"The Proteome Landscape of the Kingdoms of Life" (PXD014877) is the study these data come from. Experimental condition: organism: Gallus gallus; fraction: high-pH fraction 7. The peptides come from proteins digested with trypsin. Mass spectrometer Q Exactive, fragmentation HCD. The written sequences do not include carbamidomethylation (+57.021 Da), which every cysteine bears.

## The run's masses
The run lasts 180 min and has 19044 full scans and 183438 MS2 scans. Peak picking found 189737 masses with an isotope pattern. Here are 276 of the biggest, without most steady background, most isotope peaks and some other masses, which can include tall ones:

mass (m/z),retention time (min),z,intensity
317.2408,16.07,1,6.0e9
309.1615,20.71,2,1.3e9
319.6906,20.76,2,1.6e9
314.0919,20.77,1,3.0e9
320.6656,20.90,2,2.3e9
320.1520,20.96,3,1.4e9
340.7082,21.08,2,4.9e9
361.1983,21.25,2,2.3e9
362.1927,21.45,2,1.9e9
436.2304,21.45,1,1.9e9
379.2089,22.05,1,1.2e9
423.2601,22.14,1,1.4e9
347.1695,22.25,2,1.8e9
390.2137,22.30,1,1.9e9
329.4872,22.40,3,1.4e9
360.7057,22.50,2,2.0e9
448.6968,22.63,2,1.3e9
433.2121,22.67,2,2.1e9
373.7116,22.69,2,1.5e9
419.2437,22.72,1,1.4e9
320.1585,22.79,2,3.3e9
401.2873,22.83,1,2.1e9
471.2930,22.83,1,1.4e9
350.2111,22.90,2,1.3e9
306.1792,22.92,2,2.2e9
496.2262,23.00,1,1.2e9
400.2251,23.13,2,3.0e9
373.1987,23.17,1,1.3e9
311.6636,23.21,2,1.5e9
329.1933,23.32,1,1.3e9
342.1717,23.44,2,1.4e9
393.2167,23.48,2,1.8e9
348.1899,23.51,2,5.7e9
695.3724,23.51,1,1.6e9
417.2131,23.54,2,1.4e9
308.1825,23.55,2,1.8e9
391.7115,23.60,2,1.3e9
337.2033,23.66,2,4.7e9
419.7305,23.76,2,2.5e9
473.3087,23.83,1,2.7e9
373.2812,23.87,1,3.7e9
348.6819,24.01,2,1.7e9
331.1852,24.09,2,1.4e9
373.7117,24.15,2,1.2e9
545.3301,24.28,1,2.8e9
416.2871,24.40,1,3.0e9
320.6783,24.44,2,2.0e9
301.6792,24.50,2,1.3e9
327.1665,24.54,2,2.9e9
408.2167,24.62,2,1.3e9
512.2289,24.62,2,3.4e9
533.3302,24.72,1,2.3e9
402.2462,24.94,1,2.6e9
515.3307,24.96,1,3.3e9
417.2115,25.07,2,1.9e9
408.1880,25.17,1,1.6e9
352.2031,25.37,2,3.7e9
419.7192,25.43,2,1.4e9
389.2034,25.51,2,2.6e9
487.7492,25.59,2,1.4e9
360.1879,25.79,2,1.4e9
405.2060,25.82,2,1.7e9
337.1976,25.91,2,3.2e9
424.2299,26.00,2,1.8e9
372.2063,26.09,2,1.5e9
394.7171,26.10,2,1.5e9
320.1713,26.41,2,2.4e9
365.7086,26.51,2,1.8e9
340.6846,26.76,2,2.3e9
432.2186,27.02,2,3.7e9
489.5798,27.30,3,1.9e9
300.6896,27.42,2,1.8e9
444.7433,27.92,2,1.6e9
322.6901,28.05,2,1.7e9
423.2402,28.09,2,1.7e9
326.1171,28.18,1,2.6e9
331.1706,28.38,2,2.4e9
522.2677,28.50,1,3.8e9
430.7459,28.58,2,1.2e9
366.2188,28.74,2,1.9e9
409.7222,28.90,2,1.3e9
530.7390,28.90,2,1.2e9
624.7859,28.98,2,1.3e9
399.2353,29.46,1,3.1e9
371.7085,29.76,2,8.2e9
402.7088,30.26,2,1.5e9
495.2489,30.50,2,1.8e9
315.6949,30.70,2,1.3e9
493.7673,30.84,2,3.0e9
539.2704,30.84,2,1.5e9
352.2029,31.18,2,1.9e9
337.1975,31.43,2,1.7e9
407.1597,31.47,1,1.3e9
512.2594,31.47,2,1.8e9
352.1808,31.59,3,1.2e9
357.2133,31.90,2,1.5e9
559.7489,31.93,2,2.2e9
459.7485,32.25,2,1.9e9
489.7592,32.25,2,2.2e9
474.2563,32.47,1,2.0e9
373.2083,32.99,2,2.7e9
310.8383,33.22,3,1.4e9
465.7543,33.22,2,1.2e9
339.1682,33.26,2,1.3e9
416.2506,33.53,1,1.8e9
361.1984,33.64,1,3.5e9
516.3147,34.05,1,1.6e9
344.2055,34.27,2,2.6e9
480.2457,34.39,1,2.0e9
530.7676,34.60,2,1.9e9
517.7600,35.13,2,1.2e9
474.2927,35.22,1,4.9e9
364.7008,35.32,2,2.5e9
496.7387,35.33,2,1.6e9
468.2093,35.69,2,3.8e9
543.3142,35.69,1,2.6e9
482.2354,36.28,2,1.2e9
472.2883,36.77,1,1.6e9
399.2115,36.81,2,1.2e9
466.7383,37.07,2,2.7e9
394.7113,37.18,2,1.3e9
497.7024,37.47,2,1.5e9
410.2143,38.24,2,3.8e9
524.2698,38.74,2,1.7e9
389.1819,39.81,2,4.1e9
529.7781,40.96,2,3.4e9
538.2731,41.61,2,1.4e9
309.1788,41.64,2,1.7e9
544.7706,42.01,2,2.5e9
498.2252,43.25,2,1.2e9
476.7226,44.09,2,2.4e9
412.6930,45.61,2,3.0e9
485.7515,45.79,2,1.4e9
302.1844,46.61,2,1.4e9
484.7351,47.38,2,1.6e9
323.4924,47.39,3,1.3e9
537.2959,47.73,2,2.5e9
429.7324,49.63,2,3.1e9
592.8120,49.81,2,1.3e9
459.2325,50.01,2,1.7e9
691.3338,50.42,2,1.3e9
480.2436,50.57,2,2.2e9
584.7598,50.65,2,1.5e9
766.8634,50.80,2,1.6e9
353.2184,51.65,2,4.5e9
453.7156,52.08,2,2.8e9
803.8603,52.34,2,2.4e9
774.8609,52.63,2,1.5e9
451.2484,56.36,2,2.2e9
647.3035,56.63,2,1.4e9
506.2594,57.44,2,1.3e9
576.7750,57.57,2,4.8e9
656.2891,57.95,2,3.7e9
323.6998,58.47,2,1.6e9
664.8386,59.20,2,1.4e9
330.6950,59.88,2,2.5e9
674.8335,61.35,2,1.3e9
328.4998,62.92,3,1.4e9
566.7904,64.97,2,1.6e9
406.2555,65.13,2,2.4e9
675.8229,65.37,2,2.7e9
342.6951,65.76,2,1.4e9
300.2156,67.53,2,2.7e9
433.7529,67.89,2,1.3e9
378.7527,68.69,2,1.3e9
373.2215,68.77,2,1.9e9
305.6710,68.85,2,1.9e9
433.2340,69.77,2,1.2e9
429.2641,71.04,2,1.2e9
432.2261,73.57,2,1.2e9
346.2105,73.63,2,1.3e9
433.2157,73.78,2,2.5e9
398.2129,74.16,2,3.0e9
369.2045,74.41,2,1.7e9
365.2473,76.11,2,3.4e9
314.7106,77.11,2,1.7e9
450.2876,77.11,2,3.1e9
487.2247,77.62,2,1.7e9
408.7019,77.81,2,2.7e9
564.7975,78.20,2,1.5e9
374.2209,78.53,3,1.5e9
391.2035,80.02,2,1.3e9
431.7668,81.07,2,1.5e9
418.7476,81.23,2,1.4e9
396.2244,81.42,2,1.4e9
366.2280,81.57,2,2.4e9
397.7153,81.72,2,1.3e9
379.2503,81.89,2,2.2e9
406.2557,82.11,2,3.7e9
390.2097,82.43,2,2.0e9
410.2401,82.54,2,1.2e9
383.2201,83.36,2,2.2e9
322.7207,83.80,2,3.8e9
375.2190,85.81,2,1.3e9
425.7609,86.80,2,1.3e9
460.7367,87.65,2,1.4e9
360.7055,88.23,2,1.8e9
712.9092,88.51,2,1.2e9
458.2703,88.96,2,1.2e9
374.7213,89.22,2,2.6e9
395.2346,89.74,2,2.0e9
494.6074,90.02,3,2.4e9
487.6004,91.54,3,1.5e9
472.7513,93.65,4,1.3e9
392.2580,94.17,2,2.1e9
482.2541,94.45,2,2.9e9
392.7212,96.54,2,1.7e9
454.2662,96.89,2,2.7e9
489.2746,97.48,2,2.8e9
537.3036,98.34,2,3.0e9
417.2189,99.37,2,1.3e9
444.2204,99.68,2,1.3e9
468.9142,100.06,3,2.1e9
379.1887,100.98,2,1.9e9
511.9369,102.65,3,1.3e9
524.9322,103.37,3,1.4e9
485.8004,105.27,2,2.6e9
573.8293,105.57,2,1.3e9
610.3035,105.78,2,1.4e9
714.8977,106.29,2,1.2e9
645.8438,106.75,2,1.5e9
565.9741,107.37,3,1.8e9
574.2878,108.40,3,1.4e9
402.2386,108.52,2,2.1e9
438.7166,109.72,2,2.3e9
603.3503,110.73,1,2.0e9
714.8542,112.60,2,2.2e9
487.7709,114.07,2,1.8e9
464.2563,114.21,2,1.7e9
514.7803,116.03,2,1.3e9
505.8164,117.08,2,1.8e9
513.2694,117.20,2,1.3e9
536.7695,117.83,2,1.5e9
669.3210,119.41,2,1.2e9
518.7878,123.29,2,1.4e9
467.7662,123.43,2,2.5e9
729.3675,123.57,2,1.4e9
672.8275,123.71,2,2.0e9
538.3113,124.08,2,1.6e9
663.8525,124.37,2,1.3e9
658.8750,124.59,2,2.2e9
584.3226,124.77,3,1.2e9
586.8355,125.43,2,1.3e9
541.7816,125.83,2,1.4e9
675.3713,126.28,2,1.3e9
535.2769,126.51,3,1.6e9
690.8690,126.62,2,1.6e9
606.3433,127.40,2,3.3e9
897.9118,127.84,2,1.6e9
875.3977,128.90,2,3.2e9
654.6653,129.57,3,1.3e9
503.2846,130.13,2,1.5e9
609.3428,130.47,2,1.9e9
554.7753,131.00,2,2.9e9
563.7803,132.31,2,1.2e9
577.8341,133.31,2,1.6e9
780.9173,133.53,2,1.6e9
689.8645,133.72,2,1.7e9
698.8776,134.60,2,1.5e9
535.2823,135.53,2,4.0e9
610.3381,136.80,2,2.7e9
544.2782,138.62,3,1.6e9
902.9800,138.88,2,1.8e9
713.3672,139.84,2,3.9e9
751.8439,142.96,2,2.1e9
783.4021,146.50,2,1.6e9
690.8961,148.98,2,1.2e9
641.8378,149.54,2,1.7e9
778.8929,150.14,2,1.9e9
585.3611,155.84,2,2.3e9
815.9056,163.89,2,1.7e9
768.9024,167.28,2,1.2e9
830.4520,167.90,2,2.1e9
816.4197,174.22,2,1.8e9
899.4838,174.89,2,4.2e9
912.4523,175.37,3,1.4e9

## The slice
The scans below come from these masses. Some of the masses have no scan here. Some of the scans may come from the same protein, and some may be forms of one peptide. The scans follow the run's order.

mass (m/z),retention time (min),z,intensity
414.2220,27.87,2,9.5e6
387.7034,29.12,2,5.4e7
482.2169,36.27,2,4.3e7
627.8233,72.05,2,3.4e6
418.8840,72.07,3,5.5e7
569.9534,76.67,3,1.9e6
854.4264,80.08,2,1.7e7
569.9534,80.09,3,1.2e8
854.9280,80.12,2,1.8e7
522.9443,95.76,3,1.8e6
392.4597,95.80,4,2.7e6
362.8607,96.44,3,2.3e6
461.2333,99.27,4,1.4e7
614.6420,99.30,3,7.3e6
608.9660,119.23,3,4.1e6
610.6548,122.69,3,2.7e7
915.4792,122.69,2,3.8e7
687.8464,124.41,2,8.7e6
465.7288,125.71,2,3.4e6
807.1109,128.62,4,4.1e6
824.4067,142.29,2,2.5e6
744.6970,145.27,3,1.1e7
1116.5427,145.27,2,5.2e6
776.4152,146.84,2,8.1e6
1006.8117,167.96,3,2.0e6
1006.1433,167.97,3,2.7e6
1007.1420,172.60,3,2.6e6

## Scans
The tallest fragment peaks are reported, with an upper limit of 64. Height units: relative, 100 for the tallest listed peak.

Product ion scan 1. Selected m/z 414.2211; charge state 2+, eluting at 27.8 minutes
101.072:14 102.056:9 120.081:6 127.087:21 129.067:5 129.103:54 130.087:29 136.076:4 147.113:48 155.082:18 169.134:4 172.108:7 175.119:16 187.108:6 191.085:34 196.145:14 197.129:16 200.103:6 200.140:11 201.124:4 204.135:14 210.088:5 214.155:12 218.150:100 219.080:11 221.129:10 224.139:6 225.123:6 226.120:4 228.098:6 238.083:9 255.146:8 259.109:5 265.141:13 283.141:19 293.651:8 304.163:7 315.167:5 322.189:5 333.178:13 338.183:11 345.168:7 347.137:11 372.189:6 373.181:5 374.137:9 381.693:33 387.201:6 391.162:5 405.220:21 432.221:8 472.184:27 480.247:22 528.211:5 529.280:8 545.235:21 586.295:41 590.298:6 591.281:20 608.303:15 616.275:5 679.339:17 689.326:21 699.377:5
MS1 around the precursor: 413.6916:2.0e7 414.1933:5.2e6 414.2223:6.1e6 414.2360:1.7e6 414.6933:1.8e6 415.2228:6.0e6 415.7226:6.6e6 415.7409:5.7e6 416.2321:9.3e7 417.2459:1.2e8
Candidates, best first:
1. QLGPQER | 0.99
Fragment matches:
y5: 586.295
parent-H2O++: 405.220
y1: 175.119
a1: 101.072
y4++: 265.141
a2: 214.155
Imm-E: 102.056
y3: 432.221
y4: 529.280
y5++: 293.651
y2: 304.163
b2-NH3: 225.123
b2-H2O: 224.139
y6: 699.377

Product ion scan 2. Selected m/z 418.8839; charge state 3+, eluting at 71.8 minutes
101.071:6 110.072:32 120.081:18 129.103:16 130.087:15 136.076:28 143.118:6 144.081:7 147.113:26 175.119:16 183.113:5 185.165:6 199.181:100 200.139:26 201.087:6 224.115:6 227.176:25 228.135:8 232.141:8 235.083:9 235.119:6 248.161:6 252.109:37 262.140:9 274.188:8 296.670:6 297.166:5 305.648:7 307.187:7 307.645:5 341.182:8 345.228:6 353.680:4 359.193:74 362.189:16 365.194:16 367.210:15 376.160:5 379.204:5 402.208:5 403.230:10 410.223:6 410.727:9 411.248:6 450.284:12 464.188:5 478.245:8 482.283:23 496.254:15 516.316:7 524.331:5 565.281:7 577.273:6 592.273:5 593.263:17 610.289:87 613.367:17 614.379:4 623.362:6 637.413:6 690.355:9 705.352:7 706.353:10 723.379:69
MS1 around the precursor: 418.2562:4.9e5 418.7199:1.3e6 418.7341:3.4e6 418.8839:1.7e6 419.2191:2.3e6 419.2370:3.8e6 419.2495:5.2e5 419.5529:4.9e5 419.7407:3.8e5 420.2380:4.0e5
Candidates, best first:
1. YGHHFPIEVR | 0.80
Fragment matches:
Imm-H: 110.072
Imm-Y: 136.076
Imm-F: 120.081
y5: 613.367
y1: 175.119
y3: 403.230
y2: 274.188
y5++: 307.187
y4: 516.316

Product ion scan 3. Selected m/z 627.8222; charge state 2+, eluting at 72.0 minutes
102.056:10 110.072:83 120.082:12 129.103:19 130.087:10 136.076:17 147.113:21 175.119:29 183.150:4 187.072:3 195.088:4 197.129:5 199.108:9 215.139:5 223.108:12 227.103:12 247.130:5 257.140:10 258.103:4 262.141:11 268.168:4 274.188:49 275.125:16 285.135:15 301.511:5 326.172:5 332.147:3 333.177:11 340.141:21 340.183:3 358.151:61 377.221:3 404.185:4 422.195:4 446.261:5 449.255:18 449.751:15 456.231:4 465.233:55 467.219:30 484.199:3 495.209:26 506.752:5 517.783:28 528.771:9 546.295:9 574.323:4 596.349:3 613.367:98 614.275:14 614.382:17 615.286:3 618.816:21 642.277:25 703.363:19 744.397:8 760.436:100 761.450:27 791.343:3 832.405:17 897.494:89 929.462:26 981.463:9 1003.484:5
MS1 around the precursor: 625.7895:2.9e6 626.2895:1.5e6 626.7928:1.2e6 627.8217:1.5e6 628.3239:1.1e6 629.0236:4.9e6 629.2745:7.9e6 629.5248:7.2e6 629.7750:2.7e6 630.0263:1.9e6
Candidates, best first:
1. YGHHFPIEVR | 0.99
Fragment matches:
y6: 760.436
y5: 613.367
y7: 897.494
Imm-H: 110.072
b3: 358.151
y2: 274.188
a4: 467.219
y1: 175.119
y8++: 517.783
b4: 495.209
b5: 642.277
parent-H2O++: 618.816
b3-H2O: 340.141
y7++: 449.255
Imm-Y: 136.076
int HH: 275.125
int HF: 285.135
Imm-F: 120.082
Imm-E: 102.056
int HF-CO: 257.140
y9++: 546.295
b8: 981.463
int HH-CO: 247.130
int HHF: 422.195
int GH: 195.088
int GHH: 332.147
y5-NH3: 596.349

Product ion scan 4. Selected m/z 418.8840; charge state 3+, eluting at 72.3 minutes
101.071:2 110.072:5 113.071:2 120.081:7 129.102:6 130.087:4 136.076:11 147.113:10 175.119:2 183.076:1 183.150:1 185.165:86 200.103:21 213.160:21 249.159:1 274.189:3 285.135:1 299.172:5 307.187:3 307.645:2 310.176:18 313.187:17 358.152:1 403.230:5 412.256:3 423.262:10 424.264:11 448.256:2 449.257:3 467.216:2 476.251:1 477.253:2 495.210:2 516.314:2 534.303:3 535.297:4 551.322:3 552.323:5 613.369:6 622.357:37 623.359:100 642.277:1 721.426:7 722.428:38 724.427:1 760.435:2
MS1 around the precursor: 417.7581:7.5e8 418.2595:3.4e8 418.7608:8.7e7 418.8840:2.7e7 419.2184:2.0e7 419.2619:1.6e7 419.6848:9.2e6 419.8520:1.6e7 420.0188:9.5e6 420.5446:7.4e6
The same neutral mass as scan 3, at another charge and at about the same time. Shared peaks include that scan's b3, b4, b5, y1, y2, y5 and y6.
Candidates, best first:
1. YGHHFPIEVR | 0.90
Fragment matches:
Imm-Y: 136.076
Imm-F: 120.081
y5: 613.369
Imm-H: 110.072
y3: 403.230
y5++: 307.187
y2: 274.189
b4: 495.210
y4: 516.314
y1: 175.119
y6: 760.435
a4: 467.216
b3: 358.152
b5: 642.277

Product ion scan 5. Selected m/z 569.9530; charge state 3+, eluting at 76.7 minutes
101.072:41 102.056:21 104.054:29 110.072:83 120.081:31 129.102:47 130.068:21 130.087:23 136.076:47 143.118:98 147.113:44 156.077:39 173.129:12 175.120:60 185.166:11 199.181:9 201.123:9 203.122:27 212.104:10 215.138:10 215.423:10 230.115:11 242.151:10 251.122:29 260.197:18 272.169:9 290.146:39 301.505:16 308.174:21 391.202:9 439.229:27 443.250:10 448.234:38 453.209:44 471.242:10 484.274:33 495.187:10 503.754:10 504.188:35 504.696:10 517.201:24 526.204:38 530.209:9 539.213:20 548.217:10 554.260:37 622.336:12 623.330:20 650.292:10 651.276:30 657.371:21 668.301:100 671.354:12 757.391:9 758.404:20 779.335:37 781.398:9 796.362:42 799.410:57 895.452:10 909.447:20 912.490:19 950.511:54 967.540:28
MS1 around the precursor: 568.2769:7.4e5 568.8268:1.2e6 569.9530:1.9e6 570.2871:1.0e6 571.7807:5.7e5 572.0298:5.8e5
Candidates, best first:
1. LGHYVTQLQNTYDR | 0.99
Fragment matches:
y5: 668.301
a2: 143.118
Imm-H: 110.072
y1: 175.120
b7: 799.410
Imm-Y: 136.076
y3: 453.209
y6: 796.362
Imm-Q: 101.072
y2: 290.146
b8-NH3++: 448.234
y6-NH3: 779.335
y4: 554.260
y5-NH3: 651.276
b3: 308.174
y7: 909.447
b8: 912.490
int VT-CO: 173.129
b6: 671.354
int TQ: 230.115
b4: 471.242
int QL: 242.151
y5-H2O: 650.292
int TQ-H2O: 212.104
int VT: 201.123
b7-H2O: 781.398
b7-H2O++: 391.202

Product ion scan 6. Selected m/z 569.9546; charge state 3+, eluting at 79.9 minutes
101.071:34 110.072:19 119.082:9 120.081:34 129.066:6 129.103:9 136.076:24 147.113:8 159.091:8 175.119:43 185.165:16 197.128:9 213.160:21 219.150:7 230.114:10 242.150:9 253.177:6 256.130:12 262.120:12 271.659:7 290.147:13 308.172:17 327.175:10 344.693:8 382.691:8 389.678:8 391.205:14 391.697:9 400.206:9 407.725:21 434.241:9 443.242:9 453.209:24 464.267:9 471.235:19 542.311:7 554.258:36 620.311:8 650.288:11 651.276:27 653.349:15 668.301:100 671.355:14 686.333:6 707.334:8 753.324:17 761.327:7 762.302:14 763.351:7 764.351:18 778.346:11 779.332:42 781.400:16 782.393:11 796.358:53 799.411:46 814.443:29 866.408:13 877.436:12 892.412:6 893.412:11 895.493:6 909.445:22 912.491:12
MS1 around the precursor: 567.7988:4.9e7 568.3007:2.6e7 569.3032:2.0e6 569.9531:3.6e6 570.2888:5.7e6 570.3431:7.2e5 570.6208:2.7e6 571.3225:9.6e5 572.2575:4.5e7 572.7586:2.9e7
The same precursor as scan 5, but 3 min later. Shared peaks include scan 5's b8, y1, y2, y3, y4, y5, y6 and y7.
Candidates, best first:
1. LGHYVTQLQNTYDR | 0.99
Fragment matches:
y5: 668.301
y6: 796.358
b7: 799.411
y1: 175.119
y6-NH3: 779.332
y4: 554.258
Imm-Q: 101.071
y5-NH3: 651.276
y3: 453.209
Imm-Y: 136.076
y7: 909.445
b4: 471.235
Imm-H: 110.072
b3: 308.172
b7-H2O: 781.400
b6: 671.355
b7-H2O++: 391.205
y2: 290.147
b8: 912.491
y6-H2O: 778.346
y5-H2O: 650.288
b6-H2O++: 327.175
int TQ: 230.114
a4: 443.242
b7-NH3++: 391.697
int QL: 242.150
b7++: 400.206
y6-H2O++: 389.678
y7-NH3: 892.412

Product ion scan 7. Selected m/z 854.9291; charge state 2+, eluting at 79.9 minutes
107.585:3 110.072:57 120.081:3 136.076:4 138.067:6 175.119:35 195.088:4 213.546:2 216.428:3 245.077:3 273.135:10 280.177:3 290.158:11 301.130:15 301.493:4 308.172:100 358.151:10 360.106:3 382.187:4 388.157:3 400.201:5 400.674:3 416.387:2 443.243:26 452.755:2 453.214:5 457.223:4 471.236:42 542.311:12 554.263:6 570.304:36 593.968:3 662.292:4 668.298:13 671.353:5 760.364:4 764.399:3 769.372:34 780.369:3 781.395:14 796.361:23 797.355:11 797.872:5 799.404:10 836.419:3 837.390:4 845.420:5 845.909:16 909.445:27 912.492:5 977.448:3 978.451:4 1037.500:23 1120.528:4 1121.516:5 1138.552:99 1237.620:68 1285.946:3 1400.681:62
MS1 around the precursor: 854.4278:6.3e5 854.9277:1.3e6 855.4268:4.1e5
Candidates, best first:
1. LGHYVTQLQNTYDR picked at isotope +1 | 0.99
Fragment matches:
b3: 308.172
y9: 1138.552
y10: 1237.620
y11: 1400.681
Imm-H: 110.072
b4: 471.236
b5: 570.304
y1: 175.119
y12++: 769.372
y7: 909.445
a4: 443.243
y6: 796.361
y8: 1037.500
parent-NH3++: 845.909
int HY: 301.130
b7-H2O: 781.395
y5: 668.298
a5: 542.311
b3-H2O: 290.158
b7: 799.404
int HY-CO: 273.135
int GHY: 358.151
y4: 554.263
b6: 671.353
y9-NH3: 1121.516
parent-H2O++: 845.420
b8: 912.492
int HYV: 400.201
y3: 453.214
y9-H2O: 1120.528
y12-H2O++: 760.364
Imm-Y: 136.076
int GHYV: 457.223
int GH: 195.088
a3: 280.177

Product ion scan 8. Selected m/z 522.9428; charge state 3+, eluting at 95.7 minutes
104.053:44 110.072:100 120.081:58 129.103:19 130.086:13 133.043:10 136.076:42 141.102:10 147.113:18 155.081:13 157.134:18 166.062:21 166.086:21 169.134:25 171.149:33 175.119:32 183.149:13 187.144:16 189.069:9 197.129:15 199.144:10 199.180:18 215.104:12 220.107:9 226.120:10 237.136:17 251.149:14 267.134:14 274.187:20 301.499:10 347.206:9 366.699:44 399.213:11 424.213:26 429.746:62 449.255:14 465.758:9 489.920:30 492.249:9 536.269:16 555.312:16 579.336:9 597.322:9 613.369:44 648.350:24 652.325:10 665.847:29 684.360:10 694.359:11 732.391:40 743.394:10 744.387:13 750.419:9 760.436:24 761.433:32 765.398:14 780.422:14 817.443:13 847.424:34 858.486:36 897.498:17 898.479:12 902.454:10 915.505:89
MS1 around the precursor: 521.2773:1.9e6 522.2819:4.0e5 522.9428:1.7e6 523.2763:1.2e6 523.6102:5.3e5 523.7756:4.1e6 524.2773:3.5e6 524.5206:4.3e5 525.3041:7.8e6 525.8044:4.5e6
Compared with scan 4, this peptide measures about 312.18 Da heavier. The peaks in common include that scan's y1, y2, y5 and y6.
Candidates, best first:
1. QALYGHHFPIEVR | 0.99
Fragment matches:
Imm-H: 110.072
Imm-F: 120.081
y5: 613.369
Imm-Y: 136.076
y1: 175.119
y6: 760.436
y2: 274.187
y7: 897.498
y7++: 449.255
b6-H2O: 652.325
y11++: 684.360

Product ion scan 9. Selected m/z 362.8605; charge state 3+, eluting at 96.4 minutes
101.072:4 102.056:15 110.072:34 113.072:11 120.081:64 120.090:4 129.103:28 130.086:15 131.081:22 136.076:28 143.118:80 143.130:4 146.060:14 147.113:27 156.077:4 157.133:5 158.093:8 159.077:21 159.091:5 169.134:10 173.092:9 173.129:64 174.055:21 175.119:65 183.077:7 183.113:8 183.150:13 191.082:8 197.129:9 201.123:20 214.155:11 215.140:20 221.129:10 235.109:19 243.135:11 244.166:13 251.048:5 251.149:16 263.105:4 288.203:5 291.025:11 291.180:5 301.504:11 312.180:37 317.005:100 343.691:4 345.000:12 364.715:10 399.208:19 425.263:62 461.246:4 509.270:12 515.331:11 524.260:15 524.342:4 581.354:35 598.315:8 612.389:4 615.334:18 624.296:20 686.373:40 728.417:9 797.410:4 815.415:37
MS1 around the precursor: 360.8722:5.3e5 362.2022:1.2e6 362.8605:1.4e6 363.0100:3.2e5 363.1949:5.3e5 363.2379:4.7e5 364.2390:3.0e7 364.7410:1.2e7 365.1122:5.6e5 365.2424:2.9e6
Candidates, best first:
1. ASLEAW[+3.9949]LHR | 0.90
Fragment matches:
y1: 175.119
y3: 425.263
y5: 686.373
y6: 815.415
y2: 312.180
Imm-H: 110.072
a2: 131.081
b2: 159.077
y6-H2O++: 399.208
y4: 615.334
Imm-E: 102.056
a3: 244.166
y4-NH3: 598.315
y1-NH3: 158.093
Imm-W: 159.091
y5++: 343.691
y6-H2O: 797.410

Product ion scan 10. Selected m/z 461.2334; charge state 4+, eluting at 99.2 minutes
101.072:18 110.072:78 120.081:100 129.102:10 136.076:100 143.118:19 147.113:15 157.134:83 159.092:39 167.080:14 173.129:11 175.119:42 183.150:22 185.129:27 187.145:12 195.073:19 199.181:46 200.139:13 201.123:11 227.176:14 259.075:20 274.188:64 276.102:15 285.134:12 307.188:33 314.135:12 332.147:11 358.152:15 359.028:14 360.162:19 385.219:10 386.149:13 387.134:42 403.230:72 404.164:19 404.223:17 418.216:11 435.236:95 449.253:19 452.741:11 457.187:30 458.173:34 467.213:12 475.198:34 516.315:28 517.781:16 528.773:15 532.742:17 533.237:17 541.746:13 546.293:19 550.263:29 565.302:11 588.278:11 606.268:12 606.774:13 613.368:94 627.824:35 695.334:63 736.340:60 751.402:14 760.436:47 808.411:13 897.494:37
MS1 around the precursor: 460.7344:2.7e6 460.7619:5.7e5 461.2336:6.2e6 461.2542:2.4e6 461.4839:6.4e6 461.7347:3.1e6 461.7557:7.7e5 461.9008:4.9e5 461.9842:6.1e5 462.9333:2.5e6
Against scan 8, this peptide measures about 275.10 Da heavier. Recurring here: scan 8's y1, y2, y5, y6, y7 and y7++.
Candidates, best first:
1. QM[+15.9949]QALYGHHFPIEVR | 0.99
Fragment matches:
Imm-Y: 136.076
Imm-F: 120.081
y5: 613.368
int AL-CO: 157.134
Imm-H: 110.072
y3: 403.230
y2: 274.188
y6: 760.436
b3-NH3: 387.134
y1: 175.119
y7: 897.494
y10++: 627.824
b4: 475.198
b4-NH3: 458.173
y5++: 307.188
b4-H2O: 457.187
y4: 516.315
int AL: 185.129
b2-NH3: 259.075
y9++: 546.293
y7++: 449.253
b3: 404.164
a1: 101.072
b9-NH3++: 533.237
b9-H2O++: 532.742
y8++: 517.781
b2: 276.102
int YGH: 358.152
b3-H2O: 386.149
b9++: 541.746
b10-NH3++: 606.774
int HF: 285.134
int GHH: 332.147
b5: 588.278
y3-H2O: 385.219

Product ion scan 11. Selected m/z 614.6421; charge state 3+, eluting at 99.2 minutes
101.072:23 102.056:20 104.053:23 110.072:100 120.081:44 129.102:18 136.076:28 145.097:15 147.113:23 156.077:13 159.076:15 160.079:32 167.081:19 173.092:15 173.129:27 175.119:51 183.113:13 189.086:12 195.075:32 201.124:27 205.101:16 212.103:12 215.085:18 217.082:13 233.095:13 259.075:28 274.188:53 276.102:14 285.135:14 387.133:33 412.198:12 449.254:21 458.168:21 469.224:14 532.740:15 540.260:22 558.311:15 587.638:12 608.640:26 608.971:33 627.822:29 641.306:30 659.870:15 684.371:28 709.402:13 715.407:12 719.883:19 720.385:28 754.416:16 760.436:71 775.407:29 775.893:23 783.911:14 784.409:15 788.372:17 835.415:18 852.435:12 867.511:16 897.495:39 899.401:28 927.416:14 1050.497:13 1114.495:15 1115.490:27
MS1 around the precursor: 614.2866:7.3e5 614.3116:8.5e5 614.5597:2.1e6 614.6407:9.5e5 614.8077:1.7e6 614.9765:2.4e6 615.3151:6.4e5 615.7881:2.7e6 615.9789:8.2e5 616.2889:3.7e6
Same neutral mass as scan 10, at another charge and at about the same time. Shared peaks include scan 10's b2, y1, y2, y6, y7, y7++ and y10++.
Candidates, best first:
1. QM[+15.9949]QALYGHHFPIEVR | 0.99
Fragment matches:
Imm-H: 110.072
y6: 760.436
y2: 274.188
y1: 175.119
Imm-F: 120.081
y7: 897.495
b3-NH3: 387.133
parent-NH3+++: 608.971
y10++: 627.822
y13-NH3++: 775.407
Imm-Y: 136.076
y12++ iso1: 720.385
b2-NH3: 259.075
y11++: 684.371
parent-H2O+++: 608.640
a1: 101.072
Imm-M: 104.053
b4-NH3: 458.168
y7++: 449.254
Imm-E: 102.056
y12++: 719.883
y13++ iso1: 784.409
b9-H2O++: 532.740
int HF: 285.135
y13++: 783.911
b2: 276.102
b8-H2O: 927.416
b2-CH4SO: 212.103

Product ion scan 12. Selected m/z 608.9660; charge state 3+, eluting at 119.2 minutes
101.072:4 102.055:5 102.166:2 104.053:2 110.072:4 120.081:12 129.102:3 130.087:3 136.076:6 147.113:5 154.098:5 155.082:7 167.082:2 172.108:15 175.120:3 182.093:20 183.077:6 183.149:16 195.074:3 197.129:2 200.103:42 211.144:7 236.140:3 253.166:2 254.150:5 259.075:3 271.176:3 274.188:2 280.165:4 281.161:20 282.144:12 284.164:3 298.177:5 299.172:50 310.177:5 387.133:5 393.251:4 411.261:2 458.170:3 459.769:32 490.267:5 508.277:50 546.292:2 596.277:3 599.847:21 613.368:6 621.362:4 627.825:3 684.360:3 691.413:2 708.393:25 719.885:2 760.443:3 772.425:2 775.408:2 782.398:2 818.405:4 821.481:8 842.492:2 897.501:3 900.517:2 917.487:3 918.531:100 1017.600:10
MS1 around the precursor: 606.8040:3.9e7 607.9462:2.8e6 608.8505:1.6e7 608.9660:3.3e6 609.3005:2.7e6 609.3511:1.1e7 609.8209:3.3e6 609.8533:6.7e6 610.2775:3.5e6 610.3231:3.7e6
Compared with scan 11, the neutral mass is about 17.03 Da lighter. Shared peaks include that scan's y1, y2, y6, y7, y10++, y11++ and y12++. Moved by the same mass: that scan's b2 to 259.075.
Candidates, best first:
1. [-17.0265]-QM[+15.9949]QALYGHHFPIEVR | 0.90
Fragment matches:
Imm-F: 120.081
Imm-Y: 136.076
y5: 613.368
Imm-E: 102.055
b3: 387.133
Imm-Q: 101.072
Imm-H: 110.072
b4: 458.170
y10++: 627.825
y7: 897.501
y1: 175.120
y11++: 684.360
y6: 760.443
b2: 259.075
y2: 274.188
Imm-M: 104.053
y12++: 719.885
y13-NH3++: 775.408
y9++: 546.292
Probable second peptide in the scan: QAVPISIPTYK, 2+, precursor 608.85. Ions: y1 147.113, b2 200.103, b3 299.172, y2 310.177, y4 508.277, y5 621.362, y6 708.393, y7 821.481, y8 918.531, y9 1017.600

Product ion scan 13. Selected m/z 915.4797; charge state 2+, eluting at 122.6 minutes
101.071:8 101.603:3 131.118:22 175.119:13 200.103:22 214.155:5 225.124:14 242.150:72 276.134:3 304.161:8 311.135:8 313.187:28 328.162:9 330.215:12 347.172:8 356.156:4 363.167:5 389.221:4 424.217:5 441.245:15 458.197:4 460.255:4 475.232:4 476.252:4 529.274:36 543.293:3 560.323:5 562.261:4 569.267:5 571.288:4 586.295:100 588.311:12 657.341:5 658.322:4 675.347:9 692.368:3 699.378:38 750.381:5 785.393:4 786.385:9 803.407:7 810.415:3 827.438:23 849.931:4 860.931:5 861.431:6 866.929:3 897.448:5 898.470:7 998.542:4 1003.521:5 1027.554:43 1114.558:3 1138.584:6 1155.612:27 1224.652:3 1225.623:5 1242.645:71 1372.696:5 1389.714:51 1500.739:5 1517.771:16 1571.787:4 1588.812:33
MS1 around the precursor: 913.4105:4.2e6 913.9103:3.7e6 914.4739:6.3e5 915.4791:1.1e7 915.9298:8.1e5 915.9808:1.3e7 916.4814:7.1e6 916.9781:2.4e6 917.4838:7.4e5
Against scan 1, the neutral mass is about 1002.52 Da heavier. The peaks in common include scan 1's y1, y2, y4, y5 and y6.
Candidates, best first:
1. LQAQFSQLSQLGPQER | 0.99
Fragment matches:
y5: 586.295
b2: 242.150
y11: 1242.645
y12: 1389.714
y9: 1027.554
y6: 699.378
y4: 529.274
y14: 1588.812
b3: 313.187
y10: 1155.612
y7: 827.438
int QA: 200.103
y13: 1517.771
b4: 441.245
b2-NH3: 225.124
y1: 175.119
b5: 588.311
b6: 675.347
int QAQ: 328.162
b7-NH3: 786.385
int AQF: 347.172
y2: 304.161
Imm-Q: 101.071
b7: 803.407
y10-NH3: 1138.584
y12-NH3: 1372.696
int QFS: 363.167
y8-NH3: 897.448
a5: 560.323
b4-NH3: 424.217
b6-H2O: 657.341
y5-NH3: 569.267
y11-NH3: 1225.623
b9: 1003.521
a2: 214.155
y13-NH3: 1500.739
y13-H2O++: 750.381
b6-NH3: 658.322
y14-NH3: 1571.787
int FSQL: 476.252
b5-NH3: 571.288
b7-H2O: 785.393
y15-H2O++: 849.931
int QAQF: 475.232
int QF: 276.134
y7-NH3: 810.415
b10-NH3: 1114.558

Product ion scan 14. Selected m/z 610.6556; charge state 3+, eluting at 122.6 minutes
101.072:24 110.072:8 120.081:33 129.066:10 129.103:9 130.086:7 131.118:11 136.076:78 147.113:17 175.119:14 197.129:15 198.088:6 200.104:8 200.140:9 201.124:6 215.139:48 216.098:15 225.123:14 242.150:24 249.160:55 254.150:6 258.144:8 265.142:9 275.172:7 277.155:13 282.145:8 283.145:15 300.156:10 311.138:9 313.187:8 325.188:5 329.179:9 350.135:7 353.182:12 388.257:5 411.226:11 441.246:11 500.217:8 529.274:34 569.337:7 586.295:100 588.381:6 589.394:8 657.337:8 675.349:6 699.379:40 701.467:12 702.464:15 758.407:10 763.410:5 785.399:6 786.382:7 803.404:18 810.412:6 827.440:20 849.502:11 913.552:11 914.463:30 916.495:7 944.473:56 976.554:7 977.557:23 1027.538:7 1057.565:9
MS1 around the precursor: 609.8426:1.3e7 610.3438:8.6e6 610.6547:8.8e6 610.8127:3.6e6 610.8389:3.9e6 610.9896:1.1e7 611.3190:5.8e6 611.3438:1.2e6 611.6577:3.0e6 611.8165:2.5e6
Same neutral mass as scan 13, in a different charge state and at about the same time. Recurring here: scan 13's b4, b6, b7, y1, y4, y5, y6 and y7.
Candidates, best first:
1. LQAQFSQLSQLGPQER | 0.99
Fragment matches:
y5: 586.295
y6: 699.379
y4: 529.274
Imm-F: 120.081
y8: 914.463
b2: 242.150
Imm-Q: 101.072
y7: 827.440
b7: 803.404
y1: 175.119
b2-NH3: 225.123
b4: 441.246
y4++: 265.142
b6-H2O: 657.337
b3: 313.187
b7-NH3: 786.382
b8: 916.495
y7-NH3: 810.412
b7-H2O: 785.399
b6: 675.349

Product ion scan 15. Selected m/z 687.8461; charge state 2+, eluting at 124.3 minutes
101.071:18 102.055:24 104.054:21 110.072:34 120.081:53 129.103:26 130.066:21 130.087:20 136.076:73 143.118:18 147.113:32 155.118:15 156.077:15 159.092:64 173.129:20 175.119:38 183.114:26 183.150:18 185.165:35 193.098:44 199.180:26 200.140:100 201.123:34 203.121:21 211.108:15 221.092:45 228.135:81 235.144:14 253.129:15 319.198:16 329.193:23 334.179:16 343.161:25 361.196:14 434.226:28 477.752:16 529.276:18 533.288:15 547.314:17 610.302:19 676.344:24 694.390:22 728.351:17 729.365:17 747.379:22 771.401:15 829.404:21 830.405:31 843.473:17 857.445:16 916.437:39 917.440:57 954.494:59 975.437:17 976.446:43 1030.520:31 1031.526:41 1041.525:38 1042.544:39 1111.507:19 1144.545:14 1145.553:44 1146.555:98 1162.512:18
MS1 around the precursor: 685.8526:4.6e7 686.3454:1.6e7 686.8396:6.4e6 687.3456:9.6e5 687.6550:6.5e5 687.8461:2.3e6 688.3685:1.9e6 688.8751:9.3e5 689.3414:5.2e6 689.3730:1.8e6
Candidates, best first:
1. VLWDNAFAEPGR | 0.99
Fragment matches:
Imm-W: 159.092
b8: 917.440
Imm-F: 120.081
y9: 976.446
y1: 175.119
a2: 185.165
y6: 676.344
Imm-E: 102.055
y3: 329.193
y7: 747.379
b7-NH3: 829.404
b5-H2O: 610.302
y5: 529.276
y10: 1162.512
y7-H2O: 729.365

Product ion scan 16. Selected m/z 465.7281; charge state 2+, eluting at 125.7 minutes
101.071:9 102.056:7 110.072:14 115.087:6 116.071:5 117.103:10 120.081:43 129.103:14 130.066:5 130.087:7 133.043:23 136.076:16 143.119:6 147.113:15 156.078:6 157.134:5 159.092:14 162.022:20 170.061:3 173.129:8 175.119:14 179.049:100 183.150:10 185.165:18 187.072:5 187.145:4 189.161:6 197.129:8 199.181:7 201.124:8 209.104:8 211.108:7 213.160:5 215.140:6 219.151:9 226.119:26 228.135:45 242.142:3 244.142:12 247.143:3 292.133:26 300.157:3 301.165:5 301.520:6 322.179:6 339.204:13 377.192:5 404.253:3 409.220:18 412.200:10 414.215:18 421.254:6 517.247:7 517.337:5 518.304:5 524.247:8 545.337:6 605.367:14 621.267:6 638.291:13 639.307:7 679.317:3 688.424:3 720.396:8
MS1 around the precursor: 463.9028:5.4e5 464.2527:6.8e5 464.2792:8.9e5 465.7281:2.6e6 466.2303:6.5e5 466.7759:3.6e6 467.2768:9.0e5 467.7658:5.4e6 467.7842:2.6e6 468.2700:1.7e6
Candidates, best first:
1. VQWPQLC | 0.90
Fragment matches:
y1: 179.049
b2: 228.135
y2: 292.133
Imm-C(cam): 133.043
b3: 414.215
Imm-W: 159.092
int PQL: 339.204
int QWP: 412.200
Imm-Q: 101.071
b2-NH3: 211.108
y4: 517.247

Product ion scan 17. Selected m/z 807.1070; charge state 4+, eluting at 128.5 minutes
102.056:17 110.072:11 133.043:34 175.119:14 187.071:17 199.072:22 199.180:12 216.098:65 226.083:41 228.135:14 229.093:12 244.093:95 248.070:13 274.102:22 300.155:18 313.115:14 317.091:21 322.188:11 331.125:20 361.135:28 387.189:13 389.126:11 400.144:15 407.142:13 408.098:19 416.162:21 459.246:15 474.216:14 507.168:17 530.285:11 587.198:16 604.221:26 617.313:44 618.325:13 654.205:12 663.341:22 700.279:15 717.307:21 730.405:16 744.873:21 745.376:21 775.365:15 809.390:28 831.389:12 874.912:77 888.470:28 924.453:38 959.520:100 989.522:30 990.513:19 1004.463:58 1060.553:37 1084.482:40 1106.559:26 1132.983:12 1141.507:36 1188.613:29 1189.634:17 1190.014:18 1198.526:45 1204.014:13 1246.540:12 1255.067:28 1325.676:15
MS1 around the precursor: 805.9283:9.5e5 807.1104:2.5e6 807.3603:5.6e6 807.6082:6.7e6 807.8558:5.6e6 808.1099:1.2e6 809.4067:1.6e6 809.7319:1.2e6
Candidates, best first:
1. NESSGEILNNCCVMEYHQATGTLSAHFR | 0.99
Fragment matches:
b2: 244.093
y15++: 874.912
a2: 216.098
y17++: 1004.463
y20++: 1198.526
y5: 617.313
b2-H2O: 226.083
y18++: 1084.482
y16++: 924.453
y10: 1060.553
y19++: 1141.507
Imm-C(cam): 133.043
y9: 989.522
y11: 1188.613
y21++: 1255.067
y14++: 809.390
int ESSG: 361.135
y8: 888.470
b6: 604.221
int SGE: 274.102
y12++: 663.341
b7: 717.307
y13++ iso1: 745.376
y13++: 744.873
b3: 331.125
y5-H2O++: 300.155
y20-NH3++: 1190.014
Imm-E: 102.056
int GE: 187.071
b6-NH3: 587.198
y6: 730.405
b7-NH3: 700.279
b4-H2O: 400.144
y3: 459.246
y12: 1325.676
int LN: 228.135
b3-H2O: 313.115
y1: 175.119
int SGEI: 387.189
int NN: 229.093
y19-NH3++: 1132.983
y21-NH3++: 1246.540
Imm-H: 110.072
y4: 530.285
y2: 322.188
int NNC: 389.126

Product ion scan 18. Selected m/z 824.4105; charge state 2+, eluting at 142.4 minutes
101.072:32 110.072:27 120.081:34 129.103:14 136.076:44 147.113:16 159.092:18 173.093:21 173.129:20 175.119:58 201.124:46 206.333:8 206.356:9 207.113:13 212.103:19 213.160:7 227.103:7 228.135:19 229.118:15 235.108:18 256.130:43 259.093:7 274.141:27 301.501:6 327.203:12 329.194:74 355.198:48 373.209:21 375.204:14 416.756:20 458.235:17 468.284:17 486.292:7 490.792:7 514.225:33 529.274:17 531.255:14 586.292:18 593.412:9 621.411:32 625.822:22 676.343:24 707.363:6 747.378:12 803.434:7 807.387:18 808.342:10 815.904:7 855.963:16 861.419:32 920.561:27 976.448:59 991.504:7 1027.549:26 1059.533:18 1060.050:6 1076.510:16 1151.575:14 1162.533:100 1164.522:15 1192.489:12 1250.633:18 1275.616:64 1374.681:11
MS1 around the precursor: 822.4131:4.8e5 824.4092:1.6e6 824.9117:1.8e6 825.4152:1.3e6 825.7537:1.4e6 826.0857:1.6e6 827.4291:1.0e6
Relative to scan 15, the neutral mass is about 273.13 Da heavier. Recurring here: that scan's y1, y3, y5, y6, y7, y9 and y10.
Candidates, best first:
1. TATVLWDNAFAEPGR | 0.99
Fragment matches:
y10: 1162.533
y3: 329.194
y11: 1275.616
y9: 976.448
y1: 175.119
b4-H2O: 355.198
int TV: 201.124
b3-H2O: 256.130
Imm-F: 120.081
y8: 861.419
b3: 274.141
y6: 676.343
b4: 373.209
b2: 173.093
int TV-CO: 173.129
Imm-W: 159.092
b5-H2O: 468.284
y5: 529.274
y4: 458.235
y7: 747.378
y12: 1374.681
parent-NH3++: 815.904
int EP: 227.103
int VL: 213.160
b5: 486.292

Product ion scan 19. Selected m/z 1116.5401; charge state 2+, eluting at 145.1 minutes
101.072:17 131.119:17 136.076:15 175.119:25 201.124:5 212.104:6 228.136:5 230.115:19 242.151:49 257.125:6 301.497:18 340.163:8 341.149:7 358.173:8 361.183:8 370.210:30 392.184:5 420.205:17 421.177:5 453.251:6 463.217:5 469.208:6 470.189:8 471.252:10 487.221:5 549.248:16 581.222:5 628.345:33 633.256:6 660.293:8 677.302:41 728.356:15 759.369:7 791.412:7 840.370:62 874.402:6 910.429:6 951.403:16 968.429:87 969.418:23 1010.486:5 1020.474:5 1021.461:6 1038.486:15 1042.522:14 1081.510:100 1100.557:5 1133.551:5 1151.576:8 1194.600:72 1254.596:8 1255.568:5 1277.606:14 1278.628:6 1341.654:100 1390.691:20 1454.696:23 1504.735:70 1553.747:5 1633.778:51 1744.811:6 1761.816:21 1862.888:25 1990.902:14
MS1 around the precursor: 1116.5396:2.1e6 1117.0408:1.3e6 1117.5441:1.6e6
Candidates, best first:
1. LQQTQEYFIIQYQENMR | 0.99
Fragment matches:
y10: 1341.654
y8: 1081.510
y7: 968.429
y9: 1194.600
y11: 1504.735
y6: 840.370
y12: 1633.778
b2: 242.151
y5: 677.302
b3: 370.210
y14: 1862.888
y1: 175.119
y13: 1761.816
int QT: 230.115
Imm-Q: 101.072
y3: 420.205
y4: 549.248
y7-NH3: 951.403
Imm-Y: 136.076
b8: 1038.486
b6: 728.356
y15: 1990.902
b4: 471.252
int QQT-H2O: 340.163
b9: 1151.576
int QQT: 358.173
int QQ: 257.125
int QT-H2O: 212.104
b8-NH3: 1021.461
y13-NH3: 1744.811
b7-NH3: 874.402
b4-H2O: 453.251
b9-H2O: 1133.551
b8-H2O: 1020.474

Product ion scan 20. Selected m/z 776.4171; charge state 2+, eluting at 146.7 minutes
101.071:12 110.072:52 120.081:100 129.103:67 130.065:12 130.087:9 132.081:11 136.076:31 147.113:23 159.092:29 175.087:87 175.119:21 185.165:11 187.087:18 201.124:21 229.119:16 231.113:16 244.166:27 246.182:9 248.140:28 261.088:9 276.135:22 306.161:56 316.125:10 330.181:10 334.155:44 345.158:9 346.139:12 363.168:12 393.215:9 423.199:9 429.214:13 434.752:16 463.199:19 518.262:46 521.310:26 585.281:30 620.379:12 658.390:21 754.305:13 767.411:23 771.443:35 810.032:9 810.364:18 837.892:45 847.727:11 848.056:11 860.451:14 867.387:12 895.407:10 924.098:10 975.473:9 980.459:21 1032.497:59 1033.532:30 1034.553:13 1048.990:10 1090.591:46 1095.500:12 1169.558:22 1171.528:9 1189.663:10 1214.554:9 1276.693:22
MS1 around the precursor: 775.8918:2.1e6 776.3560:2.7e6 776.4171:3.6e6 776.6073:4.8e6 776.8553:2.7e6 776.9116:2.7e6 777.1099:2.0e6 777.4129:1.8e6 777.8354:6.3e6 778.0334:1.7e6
Candidates, best first:
1. QFSVGGNELVFQVK | 0.90
Fragment matches:
Imm-F: 120.081
y1-H2O: 129.103
y10: 1090.591
a2: 248.140
y4: 521.310
y1: 147.113
parent-H2O++: 767.411
y12: 1276.693
b2: 276.135
b3-NH3: 346.139
a1: 101.071
b3: 363.168
y5: 620.379
y11: 1189.663
y2: 246.182
y1-NH3: 130.087
b3-H2O: 345.158

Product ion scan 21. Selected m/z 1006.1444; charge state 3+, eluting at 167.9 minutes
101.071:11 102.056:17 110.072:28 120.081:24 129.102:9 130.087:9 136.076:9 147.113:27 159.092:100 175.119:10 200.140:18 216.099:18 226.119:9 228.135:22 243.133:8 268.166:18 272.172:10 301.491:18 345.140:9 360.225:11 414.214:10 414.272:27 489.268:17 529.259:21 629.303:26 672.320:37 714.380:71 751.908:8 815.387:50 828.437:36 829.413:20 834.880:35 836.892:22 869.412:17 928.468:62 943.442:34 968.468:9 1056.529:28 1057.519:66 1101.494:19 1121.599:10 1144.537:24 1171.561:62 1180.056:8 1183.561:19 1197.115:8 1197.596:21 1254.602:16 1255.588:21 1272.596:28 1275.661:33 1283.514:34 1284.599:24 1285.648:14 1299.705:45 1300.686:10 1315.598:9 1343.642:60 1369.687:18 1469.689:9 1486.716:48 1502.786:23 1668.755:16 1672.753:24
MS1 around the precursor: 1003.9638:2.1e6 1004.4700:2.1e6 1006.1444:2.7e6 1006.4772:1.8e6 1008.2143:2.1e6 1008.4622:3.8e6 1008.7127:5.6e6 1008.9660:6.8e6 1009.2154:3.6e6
Candidates, best first:
1. HYLSQWIESQAWDSIDLDNPQENVK picked at isotope +1 | 0.99
Fragment matches:
Imm-W: 159.092
y6: 714.380
b8: 1057.519
y10: 1171.561
b7: 928.468
b11: 1343.642
b6: 815.387
y13: 1486.716
b11++: 672.320
y7: 828.437
y8: 943.442
b10: 1272.596
Imm-H: 110.072
y9: 1056.529
y1: 147.113
b5: 629.303
y14: 1672.753
b9: 1144.537
y14++: 836.892
b10-NH3: 1255.588
b8++: 529.259
int SQ: 216.099
y4: 489.268
Imm-E: 102.056
b10-H2O: 1254.602
y3: 360.225
Imm-Q: 101.071
b3: 414.214
Imm-Y: 136.076
int ESQ: 345.140
y13-NH3: 1469.689
y1-NH3: 130.087
y1-H2O: 129.102
int PQ: 226.119
int IE: 243.133

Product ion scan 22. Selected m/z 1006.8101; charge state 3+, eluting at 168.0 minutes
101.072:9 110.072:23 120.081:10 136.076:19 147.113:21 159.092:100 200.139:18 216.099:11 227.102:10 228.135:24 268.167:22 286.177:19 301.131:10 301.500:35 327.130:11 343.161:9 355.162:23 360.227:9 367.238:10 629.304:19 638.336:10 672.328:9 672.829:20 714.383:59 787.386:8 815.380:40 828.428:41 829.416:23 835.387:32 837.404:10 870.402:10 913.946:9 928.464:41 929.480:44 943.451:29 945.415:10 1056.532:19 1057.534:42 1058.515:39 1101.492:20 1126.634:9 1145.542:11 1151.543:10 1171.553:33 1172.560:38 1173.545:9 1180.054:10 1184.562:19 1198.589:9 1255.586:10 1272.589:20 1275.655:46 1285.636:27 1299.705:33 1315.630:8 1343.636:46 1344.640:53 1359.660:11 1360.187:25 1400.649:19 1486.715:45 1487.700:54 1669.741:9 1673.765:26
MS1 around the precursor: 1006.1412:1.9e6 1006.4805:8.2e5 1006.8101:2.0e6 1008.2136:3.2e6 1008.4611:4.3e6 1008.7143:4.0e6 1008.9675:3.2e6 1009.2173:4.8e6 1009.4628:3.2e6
Candidates, best first:
1. HYLSQWIESQAWDSIDLDNPQENVK picked at isotope +3 | 0.95
Fragment matches:
Imm-W: 159.092
y6: 714.383
b11 iso1: 1344.640
b11: 1343.636
y13: 1486.715
y9 iso1: 1057.534
b7: 928.464
y7: 828.428
b6: 815.380
y10 iso1: 1172.560
y10: 1171.553
y8: 943.451
int PQE: 355.162
Imm-H: 110.072
y1: 147.113
b10: 1272.589
b11++ iso1: 672.829
Imm-Y: 136.076
y9: 1056.532
b5: 629.304
int DNP: 327.130
int SQ: 216.099
b2: 301.131
b19++: 1151.543
b10-NH3: 1255.586
y3: 360.227
Imm-Q: 101.072
int LDN: 343.161
b11++: 672.328
b15-H2O++: 913.946
a6: 787.386

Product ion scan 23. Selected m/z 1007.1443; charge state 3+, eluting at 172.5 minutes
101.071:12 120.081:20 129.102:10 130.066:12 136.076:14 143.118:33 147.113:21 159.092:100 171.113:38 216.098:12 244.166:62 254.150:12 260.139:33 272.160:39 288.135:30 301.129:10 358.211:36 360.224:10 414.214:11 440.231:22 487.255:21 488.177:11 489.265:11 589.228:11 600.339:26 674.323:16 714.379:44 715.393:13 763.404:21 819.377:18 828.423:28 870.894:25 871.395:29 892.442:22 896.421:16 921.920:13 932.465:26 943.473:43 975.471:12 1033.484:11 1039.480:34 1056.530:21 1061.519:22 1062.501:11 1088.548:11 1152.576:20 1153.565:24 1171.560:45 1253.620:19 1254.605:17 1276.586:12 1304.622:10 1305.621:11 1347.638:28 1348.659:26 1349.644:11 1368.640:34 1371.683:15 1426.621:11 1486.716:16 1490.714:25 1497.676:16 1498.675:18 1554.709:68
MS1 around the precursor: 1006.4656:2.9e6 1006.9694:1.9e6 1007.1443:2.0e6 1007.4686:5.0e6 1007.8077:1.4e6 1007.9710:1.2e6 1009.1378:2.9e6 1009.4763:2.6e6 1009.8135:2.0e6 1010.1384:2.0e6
Candidates, best first:
1. HYLSQW[+3.9949]IESQAWDSIDLDNPQENVK | 0.85
Fragment matches:
Imm-W: 159.092
y10: 1171.560
y6: 714.379
b11: 1347.638
y7: 828.423
b7: 932.465
y10-H2O: 1153.565
b8: 1061.519
y1: 147.113
y9: 1056.530
b6: 819.377
b11++: 674.323
y13: 1486.716
y12: 1371.683
Imm-Y: 136.076
b10: 1276.586
Imm-Q: 101.071
y4: 489.265
b3: 414.214
b2: 301.129
y1-H2O: 129.102
y3: 360.224

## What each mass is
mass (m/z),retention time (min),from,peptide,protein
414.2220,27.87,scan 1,QLGPQER,STAT5B
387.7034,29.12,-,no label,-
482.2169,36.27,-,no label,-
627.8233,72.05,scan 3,YGHHFPIEVR,STAT5B
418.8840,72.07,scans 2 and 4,YGHHFPIEVR,STAT5B
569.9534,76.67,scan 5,LGHYVTQLQNTYDR,STAT5B
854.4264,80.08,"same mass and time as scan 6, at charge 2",LGHYVTQLQNTYDR,STAT5B
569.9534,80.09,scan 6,LGHYVTQLQNTYDR,STAT5B
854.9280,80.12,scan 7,LGHYVTQLQNTYDR picked at isotope +1,STAT5B
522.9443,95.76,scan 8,QALYGHHFPIEVR,STAT5B
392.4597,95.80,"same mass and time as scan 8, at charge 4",QALYGHHFPIEVR,STAT5B
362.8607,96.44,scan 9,ASLEAW[+3.9949]LHR,STAT5B
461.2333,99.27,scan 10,QM[+15.9949]QALYGHHFPIEVR,STAT5B
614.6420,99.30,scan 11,QM[+15.9949]QALYGHHFPIEVR,STAT5B
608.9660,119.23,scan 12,[-17.0265]-QM[+15.9949]QALYGHHFPIEVR,STAT5B
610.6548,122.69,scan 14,LQAQFSQLSQLGPQER,STAT5B
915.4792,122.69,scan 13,LQAQFSQLSQLGPQER,STAT5B
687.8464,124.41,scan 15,VLWDNAFAEPGR,STAT5B (or a close relative)
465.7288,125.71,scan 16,VQWPQLC,STAT5B
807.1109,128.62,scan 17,NESSGEILNNCCVMEYHQATGTLSAHFR,STAT5B
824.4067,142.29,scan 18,TATVLWDNAFAEPGR,STAT5B (or a close relative)
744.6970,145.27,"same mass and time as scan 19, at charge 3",LQQTQEYFIIQYQENMR,STAT5B
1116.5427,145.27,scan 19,LQQTQEYFIIQYQENMR,STAT5B
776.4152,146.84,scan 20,QFSVGGNELVFQVK,STAT5B
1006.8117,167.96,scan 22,HYLSQWIESQAWDSIDLDNPQENVK picked at isotope +3,STAT5B
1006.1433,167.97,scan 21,HYLSQWIESQAWDSIDLDNPQENVK picked at isotope +1,STAT5B
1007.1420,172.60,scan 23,HYLSQW[+3.9949]IESQAWDSIDLDNPQENVK,STAT5B

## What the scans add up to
- Scans 1, 3, 4, 5, 6, 7, 8, 9, 10, 11, 12, 13, 14, 15, 16, 17, 18, 19, 20, 21, 22 and 23: 14 peptides of Signal transducer and activator of transcription (STAT5B, B9VVJ4). These scans cover residues 17-56, 87-100, 165-197, 209-217, 390-417, 447-460, 479-493 and 502-508 of its 782 residues. 2 of the peptides could also come from a close relative. Scan 2 may belong here too.